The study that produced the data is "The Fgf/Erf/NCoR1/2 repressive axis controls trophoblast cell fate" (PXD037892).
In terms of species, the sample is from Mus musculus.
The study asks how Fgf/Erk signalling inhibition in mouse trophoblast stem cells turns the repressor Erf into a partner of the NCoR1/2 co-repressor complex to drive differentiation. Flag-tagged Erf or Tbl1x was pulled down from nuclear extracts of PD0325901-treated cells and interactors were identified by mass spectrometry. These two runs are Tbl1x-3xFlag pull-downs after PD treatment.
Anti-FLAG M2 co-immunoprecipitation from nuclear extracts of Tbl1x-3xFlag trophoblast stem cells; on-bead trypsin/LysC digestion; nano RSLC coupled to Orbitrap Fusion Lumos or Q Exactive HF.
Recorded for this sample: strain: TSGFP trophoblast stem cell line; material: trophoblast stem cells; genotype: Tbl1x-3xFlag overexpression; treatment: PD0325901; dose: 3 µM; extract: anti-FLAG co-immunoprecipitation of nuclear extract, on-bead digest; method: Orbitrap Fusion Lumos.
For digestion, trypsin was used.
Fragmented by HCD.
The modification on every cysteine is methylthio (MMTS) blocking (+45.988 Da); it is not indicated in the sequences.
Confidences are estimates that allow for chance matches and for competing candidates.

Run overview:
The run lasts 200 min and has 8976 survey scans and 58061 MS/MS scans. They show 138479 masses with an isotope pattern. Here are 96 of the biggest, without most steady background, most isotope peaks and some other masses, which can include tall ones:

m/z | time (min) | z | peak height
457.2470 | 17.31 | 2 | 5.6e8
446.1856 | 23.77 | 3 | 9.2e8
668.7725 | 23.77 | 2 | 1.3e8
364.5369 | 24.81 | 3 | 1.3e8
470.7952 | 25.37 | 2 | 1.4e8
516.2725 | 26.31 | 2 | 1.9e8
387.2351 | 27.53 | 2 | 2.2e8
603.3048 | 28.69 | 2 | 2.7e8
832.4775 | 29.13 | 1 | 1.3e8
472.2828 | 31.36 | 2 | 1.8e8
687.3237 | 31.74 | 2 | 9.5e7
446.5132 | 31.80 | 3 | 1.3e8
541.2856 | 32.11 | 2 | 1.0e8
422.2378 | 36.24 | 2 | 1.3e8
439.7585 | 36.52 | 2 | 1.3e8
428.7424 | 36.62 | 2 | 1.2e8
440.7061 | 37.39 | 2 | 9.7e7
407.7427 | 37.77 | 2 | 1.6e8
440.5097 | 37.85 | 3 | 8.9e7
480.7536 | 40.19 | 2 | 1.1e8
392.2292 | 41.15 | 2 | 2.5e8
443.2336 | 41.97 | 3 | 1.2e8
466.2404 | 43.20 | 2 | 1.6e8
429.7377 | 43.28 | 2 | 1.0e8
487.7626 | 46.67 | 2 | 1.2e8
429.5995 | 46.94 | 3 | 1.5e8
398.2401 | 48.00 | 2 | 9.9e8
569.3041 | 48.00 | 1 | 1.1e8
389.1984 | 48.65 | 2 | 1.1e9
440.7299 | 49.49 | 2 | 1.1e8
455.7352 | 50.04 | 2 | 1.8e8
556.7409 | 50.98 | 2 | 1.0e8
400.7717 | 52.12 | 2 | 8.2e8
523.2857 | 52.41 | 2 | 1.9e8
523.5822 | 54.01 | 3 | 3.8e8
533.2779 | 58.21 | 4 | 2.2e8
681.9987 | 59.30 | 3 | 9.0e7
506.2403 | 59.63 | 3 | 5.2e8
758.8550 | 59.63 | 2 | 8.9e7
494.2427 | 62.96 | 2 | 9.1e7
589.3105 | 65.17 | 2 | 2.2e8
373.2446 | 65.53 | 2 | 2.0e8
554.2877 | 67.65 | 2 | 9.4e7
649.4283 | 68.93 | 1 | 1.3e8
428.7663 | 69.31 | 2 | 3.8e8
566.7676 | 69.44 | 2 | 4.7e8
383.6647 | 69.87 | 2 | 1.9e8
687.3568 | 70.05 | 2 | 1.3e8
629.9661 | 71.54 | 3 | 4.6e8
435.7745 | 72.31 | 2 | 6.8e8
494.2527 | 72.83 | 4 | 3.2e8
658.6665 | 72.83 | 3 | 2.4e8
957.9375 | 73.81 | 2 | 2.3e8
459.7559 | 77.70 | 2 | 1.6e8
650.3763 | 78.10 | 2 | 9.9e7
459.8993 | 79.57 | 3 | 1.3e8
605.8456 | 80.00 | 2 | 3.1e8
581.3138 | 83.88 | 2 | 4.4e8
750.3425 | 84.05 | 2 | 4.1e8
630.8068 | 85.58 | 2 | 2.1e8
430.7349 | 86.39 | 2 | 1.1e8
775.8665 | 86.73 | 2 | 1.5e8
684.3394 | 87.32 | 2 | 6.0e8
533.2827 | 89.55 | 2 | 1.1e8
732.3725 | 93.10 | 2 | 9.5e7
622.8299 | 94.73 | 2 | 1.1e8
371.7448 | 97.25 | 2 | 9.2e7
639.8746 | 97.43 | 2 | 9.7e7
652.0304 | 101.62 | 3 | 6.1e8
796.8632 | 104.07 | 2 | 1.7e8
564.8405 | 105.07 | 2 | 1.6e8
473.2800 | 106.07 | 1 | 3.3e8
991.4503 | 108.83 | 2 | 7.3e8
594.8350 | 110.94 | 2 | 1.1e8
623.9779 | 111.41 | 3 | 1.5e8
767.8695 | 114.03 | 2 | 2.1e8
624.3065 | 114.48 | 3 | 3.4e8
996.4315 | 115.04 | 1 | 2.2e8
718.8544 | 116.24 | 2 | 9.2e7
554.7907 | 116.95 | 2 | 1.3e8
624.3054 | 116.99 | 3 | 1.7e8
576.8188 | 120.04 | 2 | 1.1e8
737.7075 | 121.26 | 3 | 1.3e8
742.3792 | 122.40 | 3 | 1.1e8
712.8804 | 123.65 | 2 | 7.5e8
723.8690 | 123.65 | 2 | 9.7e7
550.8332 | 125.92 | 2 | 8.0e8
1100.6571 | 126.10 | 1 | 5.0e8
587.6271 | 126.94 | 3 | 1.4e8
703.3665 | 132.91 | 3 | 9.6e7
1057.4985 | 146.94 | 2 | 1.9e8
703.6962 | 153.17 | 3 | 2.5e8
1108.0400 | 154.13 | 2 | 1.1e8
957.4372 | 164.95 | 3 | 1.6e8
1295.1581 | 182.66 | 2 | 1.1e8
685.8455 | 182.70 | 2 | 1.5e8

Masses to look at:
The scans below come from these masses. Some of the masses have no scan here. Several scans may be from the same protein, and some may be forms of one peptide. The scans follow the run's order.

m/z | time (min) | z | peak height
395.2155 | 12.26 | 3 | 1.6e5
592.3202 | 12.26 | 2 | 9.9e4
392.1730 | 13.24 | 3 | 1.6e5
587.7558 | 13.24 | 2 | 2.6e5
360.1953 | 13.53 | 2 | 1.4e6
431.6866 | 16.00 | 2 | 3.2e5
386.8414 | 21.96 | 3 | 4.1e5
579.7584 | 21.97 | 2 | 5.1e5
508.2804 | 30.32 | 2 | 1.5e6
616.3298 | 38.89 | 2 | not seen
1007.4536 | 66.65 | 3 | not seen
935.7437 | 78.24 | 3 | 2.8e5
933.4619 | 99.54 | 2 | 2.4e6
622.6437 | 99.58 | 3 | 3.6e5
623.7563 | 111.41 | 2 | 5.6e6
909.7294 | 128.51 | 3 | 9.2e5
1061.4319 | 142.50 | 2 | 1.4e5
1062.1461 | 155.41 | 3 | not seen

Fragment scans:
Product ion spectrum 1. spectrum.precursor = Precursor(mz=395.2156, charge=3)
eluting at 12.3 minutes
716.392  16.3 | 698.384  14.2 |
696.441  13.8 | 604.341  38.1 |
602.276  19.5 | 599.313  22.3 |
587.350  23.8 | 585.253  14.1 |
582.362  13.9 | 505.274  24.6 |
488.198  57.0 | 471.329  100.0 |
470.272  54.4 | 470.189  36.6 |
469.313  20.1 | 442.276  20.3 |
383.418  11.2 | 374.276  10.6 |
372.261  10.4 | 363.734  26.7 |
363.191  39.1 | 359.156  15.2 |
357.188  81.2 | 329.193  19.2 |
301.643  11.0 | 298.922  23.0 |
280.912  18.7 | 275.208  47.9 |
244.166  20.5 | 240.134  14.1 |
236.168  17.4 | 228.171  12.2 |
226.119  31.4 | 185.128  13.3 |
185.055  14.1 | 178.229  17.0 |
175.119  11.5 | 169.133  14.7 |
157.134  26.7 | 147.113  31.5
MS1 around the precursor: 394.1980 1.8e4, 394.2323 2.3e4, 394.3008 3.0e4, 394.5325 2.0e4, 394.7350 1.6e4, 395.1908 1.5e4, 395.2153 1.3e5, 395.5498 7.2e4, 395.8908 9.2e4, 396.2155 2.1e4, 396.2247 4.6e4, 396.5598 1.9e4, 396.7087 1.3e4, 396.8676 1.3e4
Sequences that fit: {"DDKEPQPVKK": "confident"}
From: Transcription initiation factor TFIID subunit 1 (Taf1, Q80UV9)
Fragment matches: 147.11 = y1, 236.17 = y4^2, 275.21 = y2, 359.16 = b3, 374.28 = y3, 470.19 = b4-H2O, 471.33 = y4, 488.20 = b4, 582.36 = y5-NH3, 585.25 = b5, 696.44 = y6
Another precursor seems to contribute: REAIETNKPK [z=3] - 244.17 = y2, 357.19 = b3, 372.26 = y3, 470.27 = b4, 587.35 = y5, 599.31 = b5, 716.39 = y6

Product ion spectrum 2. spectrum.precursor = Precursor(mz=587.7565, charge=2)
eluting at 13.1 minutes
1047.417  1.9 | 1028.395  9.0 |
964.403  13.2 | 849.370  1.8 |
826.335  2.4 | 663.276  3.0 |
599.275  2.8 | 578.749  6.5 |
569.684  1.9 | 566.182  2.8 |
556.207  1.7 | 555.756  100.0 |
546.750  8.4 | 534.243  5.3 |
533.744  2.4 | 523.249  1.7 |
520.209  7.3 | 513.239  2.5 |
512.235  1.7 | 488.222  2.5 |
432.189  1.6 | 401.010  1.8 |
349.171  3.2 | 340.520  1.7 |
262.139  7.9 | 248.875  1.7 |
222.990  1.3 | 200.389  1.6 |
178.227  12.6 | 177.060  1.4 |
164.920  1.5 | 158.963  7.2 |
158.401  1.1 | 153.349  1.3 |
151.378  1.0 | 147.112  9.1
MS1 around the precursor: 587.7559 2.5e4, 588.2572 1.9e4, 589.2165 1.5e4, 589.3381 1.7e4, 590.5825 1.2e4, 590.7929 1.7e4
Sequences that fit: {"TM(ox)REEYSDK": "confident"}
From: Cyclin-dependent kinase 11B (Cdk11b, P24788)
Fragment matches: 147.11 = y1, 262.14 = y2, 349.17 = y3, 512.24 = y4, 555.76 = precursor-CH4SO^2, 578.75 = precursor-H2O^2, 599.28 = b5-CH4SO, 663.28 = b5, 826.34 = b6, 849.37 = b7-CH4SO, 964.40 = b8-CH4SO, 1028.40 = b8

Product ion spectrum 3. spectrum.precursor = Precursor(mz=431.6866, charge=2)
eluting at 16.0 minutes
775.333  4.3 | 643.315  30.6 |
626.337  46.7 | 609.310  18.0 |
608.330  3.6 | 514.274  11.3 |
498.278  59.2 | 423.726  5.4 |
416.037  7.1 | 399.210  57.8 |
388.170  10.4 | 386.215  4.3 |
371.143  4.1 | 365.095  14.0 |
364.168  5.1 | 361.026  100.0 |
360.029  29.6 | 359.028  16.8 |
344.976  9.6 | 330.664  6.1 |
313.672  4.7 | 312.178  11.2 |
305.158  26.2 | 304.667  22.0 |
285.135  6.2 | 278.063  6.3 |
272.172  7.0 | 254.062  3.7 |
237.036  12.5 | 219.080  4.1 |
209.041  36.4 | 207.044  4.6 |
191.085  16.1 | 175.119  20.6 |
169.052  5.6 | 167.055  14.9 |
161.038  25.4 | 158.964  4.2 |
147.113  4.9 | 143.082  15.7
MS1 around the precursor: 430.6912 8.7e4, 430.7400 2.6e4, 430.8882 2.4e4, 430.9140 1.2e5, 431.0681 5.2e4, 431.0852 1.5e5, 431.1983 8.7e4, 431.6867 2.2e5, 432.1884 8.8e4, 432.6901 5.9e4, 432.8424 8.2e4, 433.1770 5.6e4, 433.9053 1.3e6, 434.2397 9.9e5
Sequences that fit: {"SCQVSHR": "confident"}
From: Regulator of chromosome condensation (Rcc1, Q6PFB2)
Fragment matches: 175.12 = y1, 209.04 = a2, 237.04 = b2, 278.06 = internal CQ, 304.67 = y5-H2O^2, 305.16 = y5-NH3^2, 312.18 = y2, 313.67 = y5^2, 365.10 = b3, 388.17 = y6^2, 399.21 = y3, 498.28 = y4, 608.33 = y5-H2O, 609.31 = y5-NH3, 626.34 = y5, 775.33 = y6

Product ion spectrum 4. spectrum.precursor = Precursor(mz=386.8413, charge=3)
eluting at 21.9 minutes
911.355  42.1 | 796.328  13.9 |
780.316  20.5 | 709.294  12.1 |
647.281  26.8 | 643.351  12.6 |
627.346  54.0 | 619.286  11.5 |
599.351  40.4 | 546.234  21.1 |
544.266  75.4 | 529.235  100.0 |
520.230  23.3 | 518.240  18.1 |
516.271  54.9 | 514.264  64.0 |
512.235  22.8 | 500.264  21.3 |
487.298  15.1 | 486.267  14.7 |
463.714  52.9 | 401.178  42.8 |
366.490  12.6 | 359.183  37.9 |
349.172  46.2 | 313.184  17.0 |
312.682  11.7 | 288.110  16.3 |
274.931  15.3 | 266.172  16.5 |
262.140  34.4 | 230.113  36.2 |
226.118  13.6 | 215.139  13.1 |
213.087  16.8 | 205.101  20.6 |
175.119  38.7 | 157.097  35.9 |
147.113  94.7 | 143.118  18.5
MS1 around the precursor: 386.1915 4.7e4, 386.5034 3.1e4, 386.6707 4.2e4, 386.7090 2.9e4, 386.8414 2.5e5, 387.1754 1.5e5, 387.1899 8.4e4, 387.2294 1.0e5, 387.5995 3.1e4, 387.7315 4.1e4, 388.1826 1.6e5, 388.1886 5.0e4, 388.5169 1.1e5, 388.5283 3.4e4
Relative to scan 2, this peptide measures about 16.00 Da lighter. Shared peaks include that scan's y1, y2, y3 and y4. Moved by the same mass: scan 2's b5 to 647.28.
Sequences that fit: {"TMREEYSDK": "confident"}
From: Cyclin-dependent kinase 11B (Cdk11b, P24788)
Fragment matches: 147.11 = y1, 205.10 = a2, 262.14 = y2, 349.17 = y3, 463.71 = y7^2, 512.24 = y4, 518.24 = b4, 520.23 = y8-H2O^2, 529.24 = y8^2, 546.23 = internal MREE, 619.29 = a5, 647.28 = b5

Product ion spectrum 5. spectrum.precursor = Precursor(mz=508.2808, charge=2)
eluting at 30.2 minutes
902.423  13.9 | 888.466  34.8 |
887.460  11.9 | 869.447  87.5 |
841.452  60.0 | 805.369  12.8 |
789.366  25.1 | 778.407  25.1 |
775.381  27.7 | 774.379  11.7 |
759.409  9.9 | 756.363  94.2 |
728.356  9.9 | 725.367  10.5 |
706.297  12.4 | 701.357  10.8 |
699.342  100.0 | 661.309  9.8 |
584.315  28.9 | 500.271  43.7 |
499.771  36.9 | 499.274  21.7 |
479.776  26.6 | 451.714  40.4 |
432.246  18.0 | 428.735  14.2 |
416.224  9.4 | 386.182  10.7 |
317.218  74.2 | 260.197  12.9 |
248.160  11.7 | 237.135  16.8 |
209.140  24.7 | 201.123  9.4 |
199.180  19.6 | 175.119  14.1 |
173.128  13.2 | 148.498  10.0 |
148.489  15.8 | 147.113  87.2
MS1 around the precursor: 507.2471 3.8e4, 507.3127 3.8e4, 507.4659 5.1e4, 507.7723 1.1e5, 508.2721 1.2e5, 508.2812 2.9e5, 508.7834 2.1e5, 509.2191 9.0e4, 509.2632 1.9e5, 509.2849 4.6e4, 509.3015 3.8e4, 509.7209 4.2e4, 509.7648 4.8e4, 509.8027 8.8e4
Sequences that fit: {"RINAEDGLK": "confident"}
From: Cyclin-dependent kinase 11B (Cdk11b, P24788)
Fragment matches: 147.11 = y1, 260.20 = y2, 317.22 = y3, 432.25 = y4, 499.27 = precursor-H2O^2, 499.77 = precursor-NH3^2, 500.27 = precursor-NH3^2 M+1, 584.32 = b5, 699.34 = b6, 728.36 = y7-H2O, 756.36 = b7, 841.45 = a8, 869.45 = b8

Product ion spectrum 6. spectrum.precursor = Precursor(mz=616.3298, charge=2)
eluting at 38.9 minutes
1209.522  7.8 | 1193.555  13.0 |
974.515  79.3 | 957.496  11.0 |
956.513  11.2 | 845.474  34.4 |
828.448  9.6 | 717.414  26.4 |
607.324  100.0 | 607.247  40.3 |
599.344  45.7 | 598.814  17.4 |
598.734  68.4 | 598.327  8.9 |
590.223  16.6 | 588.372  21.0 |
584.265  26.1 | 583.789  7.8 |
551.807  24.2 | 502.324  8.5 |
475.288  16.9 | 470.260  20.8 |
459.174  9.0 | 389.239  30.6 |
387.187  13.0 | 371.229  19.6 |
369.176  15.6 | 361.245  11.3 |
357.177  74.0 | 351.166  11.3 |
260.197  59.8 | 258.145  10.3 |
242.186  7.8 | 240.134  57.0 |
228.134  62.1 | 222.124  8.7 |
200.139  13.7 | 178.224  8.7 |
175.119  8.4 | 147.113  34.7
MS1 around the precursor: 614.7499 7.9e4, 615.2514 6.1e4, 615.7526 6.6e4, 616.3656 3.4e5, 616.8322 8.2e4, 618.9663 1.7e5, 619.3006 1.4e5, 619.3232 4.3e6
Sequences that fit: {"KEQEEKAEIK": "leaning", "KEEQEKAEIK": "doubtful"}
From: Cyclin-dependent kinase 11B (Cdk11b, P24788), if the peptide is right
Fragment matches, taking the likeliest candidate: 147.11 = y1, 200.14 = internal KA, 240.13 = b2-H2O, 242.19 = y2-H2O, 258.15 = b2, 260.20 = y2, 369.18 = b3-NH3, 371.23 = y3-H2O, 387.19 = internal EEK, 389.24 = y3, 588.37 = y5, 607.32 = precursor-H2O^2, 717.41 = y6, 828.45 = y7-H2O, 956.51 = y8-H2O, 957.50 = y8-NH3, 974.52 = y8

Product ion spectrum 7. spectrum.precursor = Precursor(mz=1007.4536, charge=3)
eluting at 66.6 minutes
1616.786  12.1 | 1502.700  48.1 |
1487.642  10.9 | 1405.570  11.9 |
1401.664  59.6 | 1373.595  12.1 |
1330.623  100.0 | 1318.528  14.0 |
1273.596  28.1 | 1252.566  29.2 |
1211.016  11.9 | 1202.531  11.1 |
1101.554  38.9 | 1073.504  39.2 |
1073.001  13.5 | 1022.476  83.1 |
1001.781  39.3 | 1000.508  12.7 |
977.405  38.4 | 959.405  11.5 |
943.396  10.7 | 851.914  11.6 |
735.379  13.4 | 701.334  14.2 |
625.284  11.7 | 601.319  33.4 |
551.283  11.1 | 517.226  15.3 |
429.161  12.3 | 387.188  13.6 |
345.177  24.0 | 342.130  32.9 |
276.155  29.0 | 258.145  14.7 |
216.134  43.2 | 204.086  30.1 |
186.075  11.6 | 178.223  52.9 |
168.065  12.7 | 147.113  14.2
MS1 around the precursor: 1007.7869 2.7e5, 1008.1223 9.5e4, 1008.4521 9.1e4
Sequences that fit: {"SKEGDTEETPEDSLTAGGDTGGREPVEEK": "confident"}
From: General transcription factor 3C polypeptide 4 (Gtf3c4, Q8BMQ2)
Fragment matches: 147.11 = y1, 216.13 = b2, 258.15 = y2-H2O, 276.16 = y2, 342.13 = internal PED, 345.18 = b3, 387.19 = y3-H2O, 429.16 = internal PEDS, 517.23 = b5, 551.28 = y10^2, 601.32 = y5, 701.33 = y14^2, 851.91 = y17^2, 977.41 = b9, 1000.51 = y9, 1001.78 = precursor-NH3^3, 1022.48 = y20^2, 1073.00 = y21^2, 1101.55 = y10, 1252.57 = y24^2, 1273.60 = y12, 1318.53 = b12, 1330.62 = y13, 1401.66 = y14, 1405.57 = b13, 1502.70 = y15

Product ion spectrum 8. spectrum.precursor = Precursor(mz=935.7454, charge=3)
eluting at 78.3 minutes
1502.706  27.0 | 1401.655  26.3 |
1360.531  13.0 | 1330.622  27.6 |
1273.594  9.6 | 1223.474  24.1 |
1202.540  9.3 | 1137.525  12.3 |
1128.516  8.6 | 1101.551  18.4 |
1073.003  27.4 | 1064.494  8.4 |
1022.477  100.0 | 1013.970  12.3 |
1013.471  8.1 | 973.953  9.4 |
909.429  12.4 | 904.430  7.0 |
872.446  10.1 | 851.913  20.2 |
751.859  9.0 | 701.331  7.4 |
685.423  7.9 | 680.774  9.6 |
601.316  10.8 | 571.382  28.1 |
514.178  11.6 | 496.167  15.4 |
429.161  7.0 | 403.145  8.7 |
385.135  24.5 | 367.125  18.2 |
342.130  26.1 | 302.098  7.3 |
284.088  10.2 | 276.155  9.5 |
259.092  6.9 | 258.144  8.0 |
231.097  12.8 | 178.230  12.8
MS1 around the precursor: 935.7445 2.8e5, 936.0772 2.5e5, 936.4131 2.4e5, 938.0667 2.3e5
Relative to scan 7, this peptide measures about 215.12 Da lighter. Recurring here: that scan's y12, y13, y14, y14^2, y15, y17^2, y20^2 and y21^2. Moved by the same mass: scan 7's b5 to 302.10 (b3 here).
Sequences that fit: {"EGDTEETPEDSLTAGGDTGGREPVEEK": "confident"}
From: General transcription factor 3C polypeptide 4 (Gtf3c4, Q8BMQ2)
Fragment matches: 231.10 = internal TE, 258.14 = y2-H2O, 259.09 = internal EE, 276.16 = y2, 284.09 = b3-H2O, 302.10 = b3, 342.13 = internal PED, 385.14 = b4-H2O, 403.15 = b4, 429.16 = internal PEDS, 514.18 = b5-H2O, 601.32 = y5, 701.33 = y14^2, 751.86 = y15^2, 851.91 = y17^2, 909.43 = y18^2, 973.95 = y19^2, 1013.47 = y20-H2O^2, 1013.97 = y20-NH3^2, 1022.48 = y20^2, 1064.49 = y21-NH3^2, 1073.00 = y21^2, 1101.55 = y10, 1128.52 = y22-H2O^2, 1137.53 = y22^2, 1273.59 = y12, 1330.62 = y13, 1401.66 = y14, 1502.71 = y15

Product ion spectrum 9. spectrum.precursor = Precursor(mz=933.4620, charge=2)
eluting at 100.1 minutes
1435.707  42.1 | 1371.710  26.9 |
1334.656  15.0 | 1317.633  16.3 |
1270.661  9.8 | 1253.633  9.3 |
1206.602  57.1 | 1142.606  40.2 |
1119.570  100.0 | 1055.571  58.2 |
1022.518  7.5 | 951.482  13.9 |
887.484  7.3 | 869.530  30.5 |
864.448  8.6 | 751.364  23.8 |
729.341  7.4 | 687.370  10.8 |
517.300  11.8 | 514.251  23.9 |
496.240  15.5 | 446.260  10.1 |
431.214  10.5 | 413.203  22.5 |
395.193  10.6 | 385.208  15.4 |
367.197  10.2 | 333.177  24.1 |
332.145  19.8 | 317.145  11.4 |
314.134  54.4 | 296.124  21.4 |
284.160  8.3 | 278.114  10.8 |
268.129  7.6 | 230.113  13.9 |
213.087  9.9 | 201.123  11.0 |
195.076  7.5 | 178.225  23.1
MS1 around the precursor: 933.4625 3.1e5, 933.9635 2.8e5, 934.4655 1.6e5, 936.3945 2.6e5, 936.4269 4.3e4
Sequences that fit: {"ETTVTQSPASLSM(ox)AIGEK": "confident"}
From: Immunoglobulin kappa variable 17-121 (Igkv17-121, A0A0G2JFA8)
Fragment matches: 201.12 = internal TV, 213.09 = b2-H2O, 230.11 = internal TQ, 314.13 = b3-H2O, 317.15 = internal TQS, 332.15 = b3, 333.18 = y3, 413.20 = b4-H2O, 431.21 = b4, 446.26 = y4, 514.25 = b5-H2O, 517.30 = y5, 687.37 = y7-CH4SO, 729.34 = b7-H2O, 751.36 = y7, 864.45 = y8, 887.48 = y9-CH4SO, 951.48 = y9, 1022.52 = y10, 1055.57 = y11-CH4SO, 1119.57 = y11, 1142.61 = y12-CH4SO, 1206.60 = y12, 1270.66 = y13-CH4SO, 1317.63 = y13-NH3, 1334.66 = y13, 1371.71 = y14-CH4SO, 1435.71 = y14

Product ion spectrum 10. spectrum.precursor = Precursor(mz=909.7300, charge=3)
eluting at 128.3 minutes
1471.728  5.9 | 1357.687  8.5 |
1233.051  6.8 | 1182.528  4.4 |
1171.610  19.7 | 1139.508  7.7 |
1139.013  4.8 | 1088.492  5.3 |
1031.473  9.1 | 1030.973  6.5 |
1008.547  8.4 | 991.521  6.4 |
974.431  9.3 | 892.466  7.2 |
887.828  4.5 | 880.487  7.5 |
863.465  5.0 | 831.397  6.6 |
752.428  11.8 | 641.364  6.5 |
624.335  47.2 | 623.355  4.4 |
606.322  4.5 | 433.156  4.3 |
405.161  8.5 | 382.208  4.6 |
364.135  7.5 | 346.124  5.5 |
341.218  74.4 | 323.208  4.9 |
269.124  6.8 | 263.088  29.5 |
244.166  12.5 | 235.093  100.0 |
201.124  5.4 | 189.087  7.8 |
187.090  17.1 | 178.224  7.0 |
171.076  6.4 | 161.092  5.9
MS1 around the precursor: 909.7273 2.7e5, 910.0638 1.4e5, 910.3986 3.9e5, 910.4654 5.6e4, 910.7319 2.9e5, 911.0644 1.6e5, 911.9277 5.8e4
Sequences that fit: {"CITSTDIDDDMNWYQQKPGEPPK": "confident"}
From: Immunoglobulin kappa variable 17-121 (Igkv17-121, A0A0G2JFA8)
Fragment matches: 161.09 = internal TS-CO, 171.08 = internal TS-H2O, 189.09 = internal TS, 235.09 = a2, 244.17 = y2, 263.09 = b2, 323.21 = y3-H2O, 341.22 = y3, 346.12 = b3-H2O, 364.14 = b3, 405.16 = internal TSTD, 433.16 = b4-H2O, 606.32 = y6-H2O, 624.34 = y6, 752.43 = y7, 863.47 = y8-NH3, 880.49 = y8, 974.43 = y16^2, 991.52 = y9-NH3, 1008.55 = y9, 1030.97 = y17^2, 1031.47 = y17^2 M+1, 1088.49 = y18^2, 1139.01 = y19^2, 1139.51 = y19^2 M+1, 1171.61 = y10, 1182.53 = y20^2, 1233.05 = y21^2, 1357.69 = y11, 1471.73 = y12

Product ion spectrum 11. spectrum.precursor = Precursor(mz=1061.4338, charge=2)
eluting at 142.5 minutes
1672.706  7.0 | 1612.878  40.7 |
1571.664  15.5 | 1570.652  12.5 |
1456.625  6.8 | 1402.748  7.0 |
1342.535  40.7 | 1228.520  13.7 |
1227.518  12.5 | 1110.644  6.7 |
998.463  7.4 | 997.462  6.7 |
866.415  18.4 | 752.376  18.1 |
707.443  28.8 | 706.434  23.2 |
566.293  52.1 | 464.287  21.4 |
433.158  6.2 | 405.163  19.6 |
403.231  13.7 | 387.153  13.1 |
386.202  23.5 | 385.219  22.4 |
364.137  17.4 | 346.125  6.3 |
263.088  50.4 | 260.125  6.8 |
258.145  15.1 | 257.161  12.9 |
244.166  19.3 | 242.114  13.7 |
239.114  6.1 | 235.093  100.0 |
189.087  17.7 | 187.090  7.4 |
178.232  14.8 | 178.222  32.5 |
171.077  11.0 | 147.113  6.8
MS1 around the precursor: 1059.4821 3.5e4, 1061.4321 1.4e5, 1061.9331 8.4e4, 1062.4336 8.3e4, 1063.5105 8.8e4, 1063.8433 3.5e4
Against scan 10, the neutral mass is about 605.32 Da lighter. Recurring here: that scan's b2 and b3. Shifted by that mass: that scan's y7 to 147.11 (y1 here), y9 to 403.23 (y3 here), y10 to 566.29 (y4 here), y11 to 752.38 (y5 here), y12 to 866.42 (y6 here).
Sequences that fit: {"CITSTDIDDDMNWYQQK": "confident"}
From: Immunoglobulin kappa variable 17-121 (Igkv17-121, A0A0G2JFA8)
Fragment matches: 147.11 = y1, 171.08 = internal TS-H2O, 189.09 = internal TS, 235.09 = a2, 257.16 = y2-H2O, 258.15 = y2-NH3, 263.09 = b2, 346.13 = b3-H2O, 364.14 = b3, 385.22 = y3-H2O, 386.20 = y3-NH3, 403.23 = y3, 405.16 = internal TSTD, 433.16 = b4-H2O, 566.29 = y4, 752.38 = y5, 866.42 = y6, 997.46 = y7, 998.46 = y7 M+1, 1227.52 = y9, 1228.52 = y9 M+1, 1342.54 = y10, 1570.65 = y12, 1571.66 = y12 M+1

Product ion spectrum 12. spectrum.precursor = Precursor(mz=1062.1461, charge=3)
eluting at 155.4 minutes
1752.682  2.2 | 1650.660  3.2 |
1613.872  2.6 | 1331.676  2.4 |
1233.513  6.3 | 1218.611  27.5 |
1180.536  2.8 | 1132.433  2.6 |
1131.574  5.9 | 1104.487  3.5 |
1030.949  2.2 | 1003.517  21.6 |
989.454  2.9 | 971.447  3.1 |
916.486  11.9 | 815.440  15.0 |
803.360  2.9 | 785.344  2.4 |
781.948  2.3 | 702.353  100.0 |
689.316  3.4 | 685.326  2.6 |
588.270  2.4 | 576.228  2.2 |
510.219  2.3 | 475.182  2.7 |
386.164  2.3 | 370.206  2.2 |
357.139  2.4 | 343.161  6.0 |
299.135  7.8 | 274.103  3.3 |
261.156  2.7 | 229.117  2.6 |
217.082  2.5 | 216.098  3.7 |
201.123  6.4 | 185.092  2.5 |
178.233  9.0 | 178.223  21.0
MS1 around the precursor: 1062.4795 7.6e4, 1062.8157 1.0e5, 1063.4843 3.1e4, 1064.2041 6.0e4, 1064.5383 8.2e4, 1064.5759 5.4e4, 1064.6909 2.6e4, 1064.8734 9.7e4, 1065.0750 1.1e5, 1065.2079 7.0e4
Sequences that fit: {"TPDDFLNSVDEMDTGDTISQSTLPSQQSR": "confident"}
From: Transcriptional coactivator YAP1 (Yap1, P46938)
Fragment matches: 185.09 = internal PS, 201.12 = internal IS, 216.10 = internal SQ, 217.08 = internal DT, 274.10 = internal DTG, 343.16 = y6-NH3^2, 475.18 = internal PDDF, 576.23 = b5, 588.27 = y5-NH3, 685.33 = y6-NH3, 689.32 = b6, 702.35 = y6, 785.34 = b7-H2O, 803.36 = b7, 815.44 = y7, 916.49 = y8, 971.45 = b9-H2O, 989.45 = b9, 1003.52 = y9, 1104.49 = b10, 1131.57 = y10, 1218.61 = y11, 1233.51 = b11, 1331.68 = y12, 1752.68 = b16

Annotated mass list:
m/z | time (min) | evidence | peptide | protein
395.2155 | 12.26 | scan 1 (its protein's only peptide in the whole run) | DDKEPQPVKK | Taf1 (rests on one peptide)
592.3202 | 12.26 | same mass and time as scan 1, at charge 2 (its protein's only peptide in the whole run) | DDKEPQPVKK | Taf1 (rests on one peptide)
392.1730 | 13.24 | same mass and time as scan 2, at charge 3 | TM(ox)REEYSDK | Cdk11b
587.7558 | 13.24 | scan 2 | TM(ox)REEYSDK | Cdk11b
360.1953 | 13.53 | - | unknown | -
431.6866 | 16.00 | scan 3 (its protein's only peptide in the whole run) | SCQVSHR | Rcc1 (rests on one peptide)
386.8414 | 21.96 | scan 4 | TMREEYSDK | Cdk11b
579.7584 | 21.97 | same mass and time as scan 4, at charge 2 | TMREEYSDK | Cdk11b
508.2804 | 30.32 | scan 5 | RINAEDGLK | Cdk11b
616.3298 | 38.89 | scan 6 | KEQEEKAEIK (uncertain) | Cdk11b, if the peptide is right
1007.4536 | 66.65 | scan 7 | SKEGDTEETPEDSLTAGGDTGGREPVEEK | Gtf3c4
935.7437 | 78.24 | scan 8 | EGDTEETPEDSLTAGGDTGGREPVEEK | Gtf3c4
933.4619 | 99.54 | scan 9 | ETTVTQSPASLSM(ox)AIGEK | Igkv17-121
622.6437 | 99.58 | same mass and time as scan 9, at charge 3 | ETTVTQSPASLSM(ox)AIGEK | Igkv17-121
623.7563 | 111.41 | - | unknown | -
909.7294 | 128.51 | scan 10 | CITSTDIDDDMNWYQQKPGEPPK | Igkv17-121
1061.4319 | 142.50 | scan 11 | CITSTDIDDDMNWYQQK | Igkv17-121
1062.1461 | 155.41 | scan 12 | TPDDFLNSVDEMDTGDTISQSTLPSQQSR | Yap1

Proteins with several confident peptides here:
- Scans 2, 4 and 5: 2 peptides of Cyclin-dependent kinase 11B (Cdk11b, P24788). These scans cover residues 217-225 and 700-708 of its 784 residues. Scan 6 may belong here too.
- Scans 7 and 8: 2 peptides of General transcription factor 3C polypeptide 4 (Gtf3c4, Q8BMQ2). These scans cover residues 635-663 of its 817 residues.
- Scans 9, 10 and 11: 3 peptides of Immunoglobulin kappa variable 17-121 (Igkv17-121, A0A0G2JFA8). These scans cover residues 23-40 and 45-67 of its 117 residues.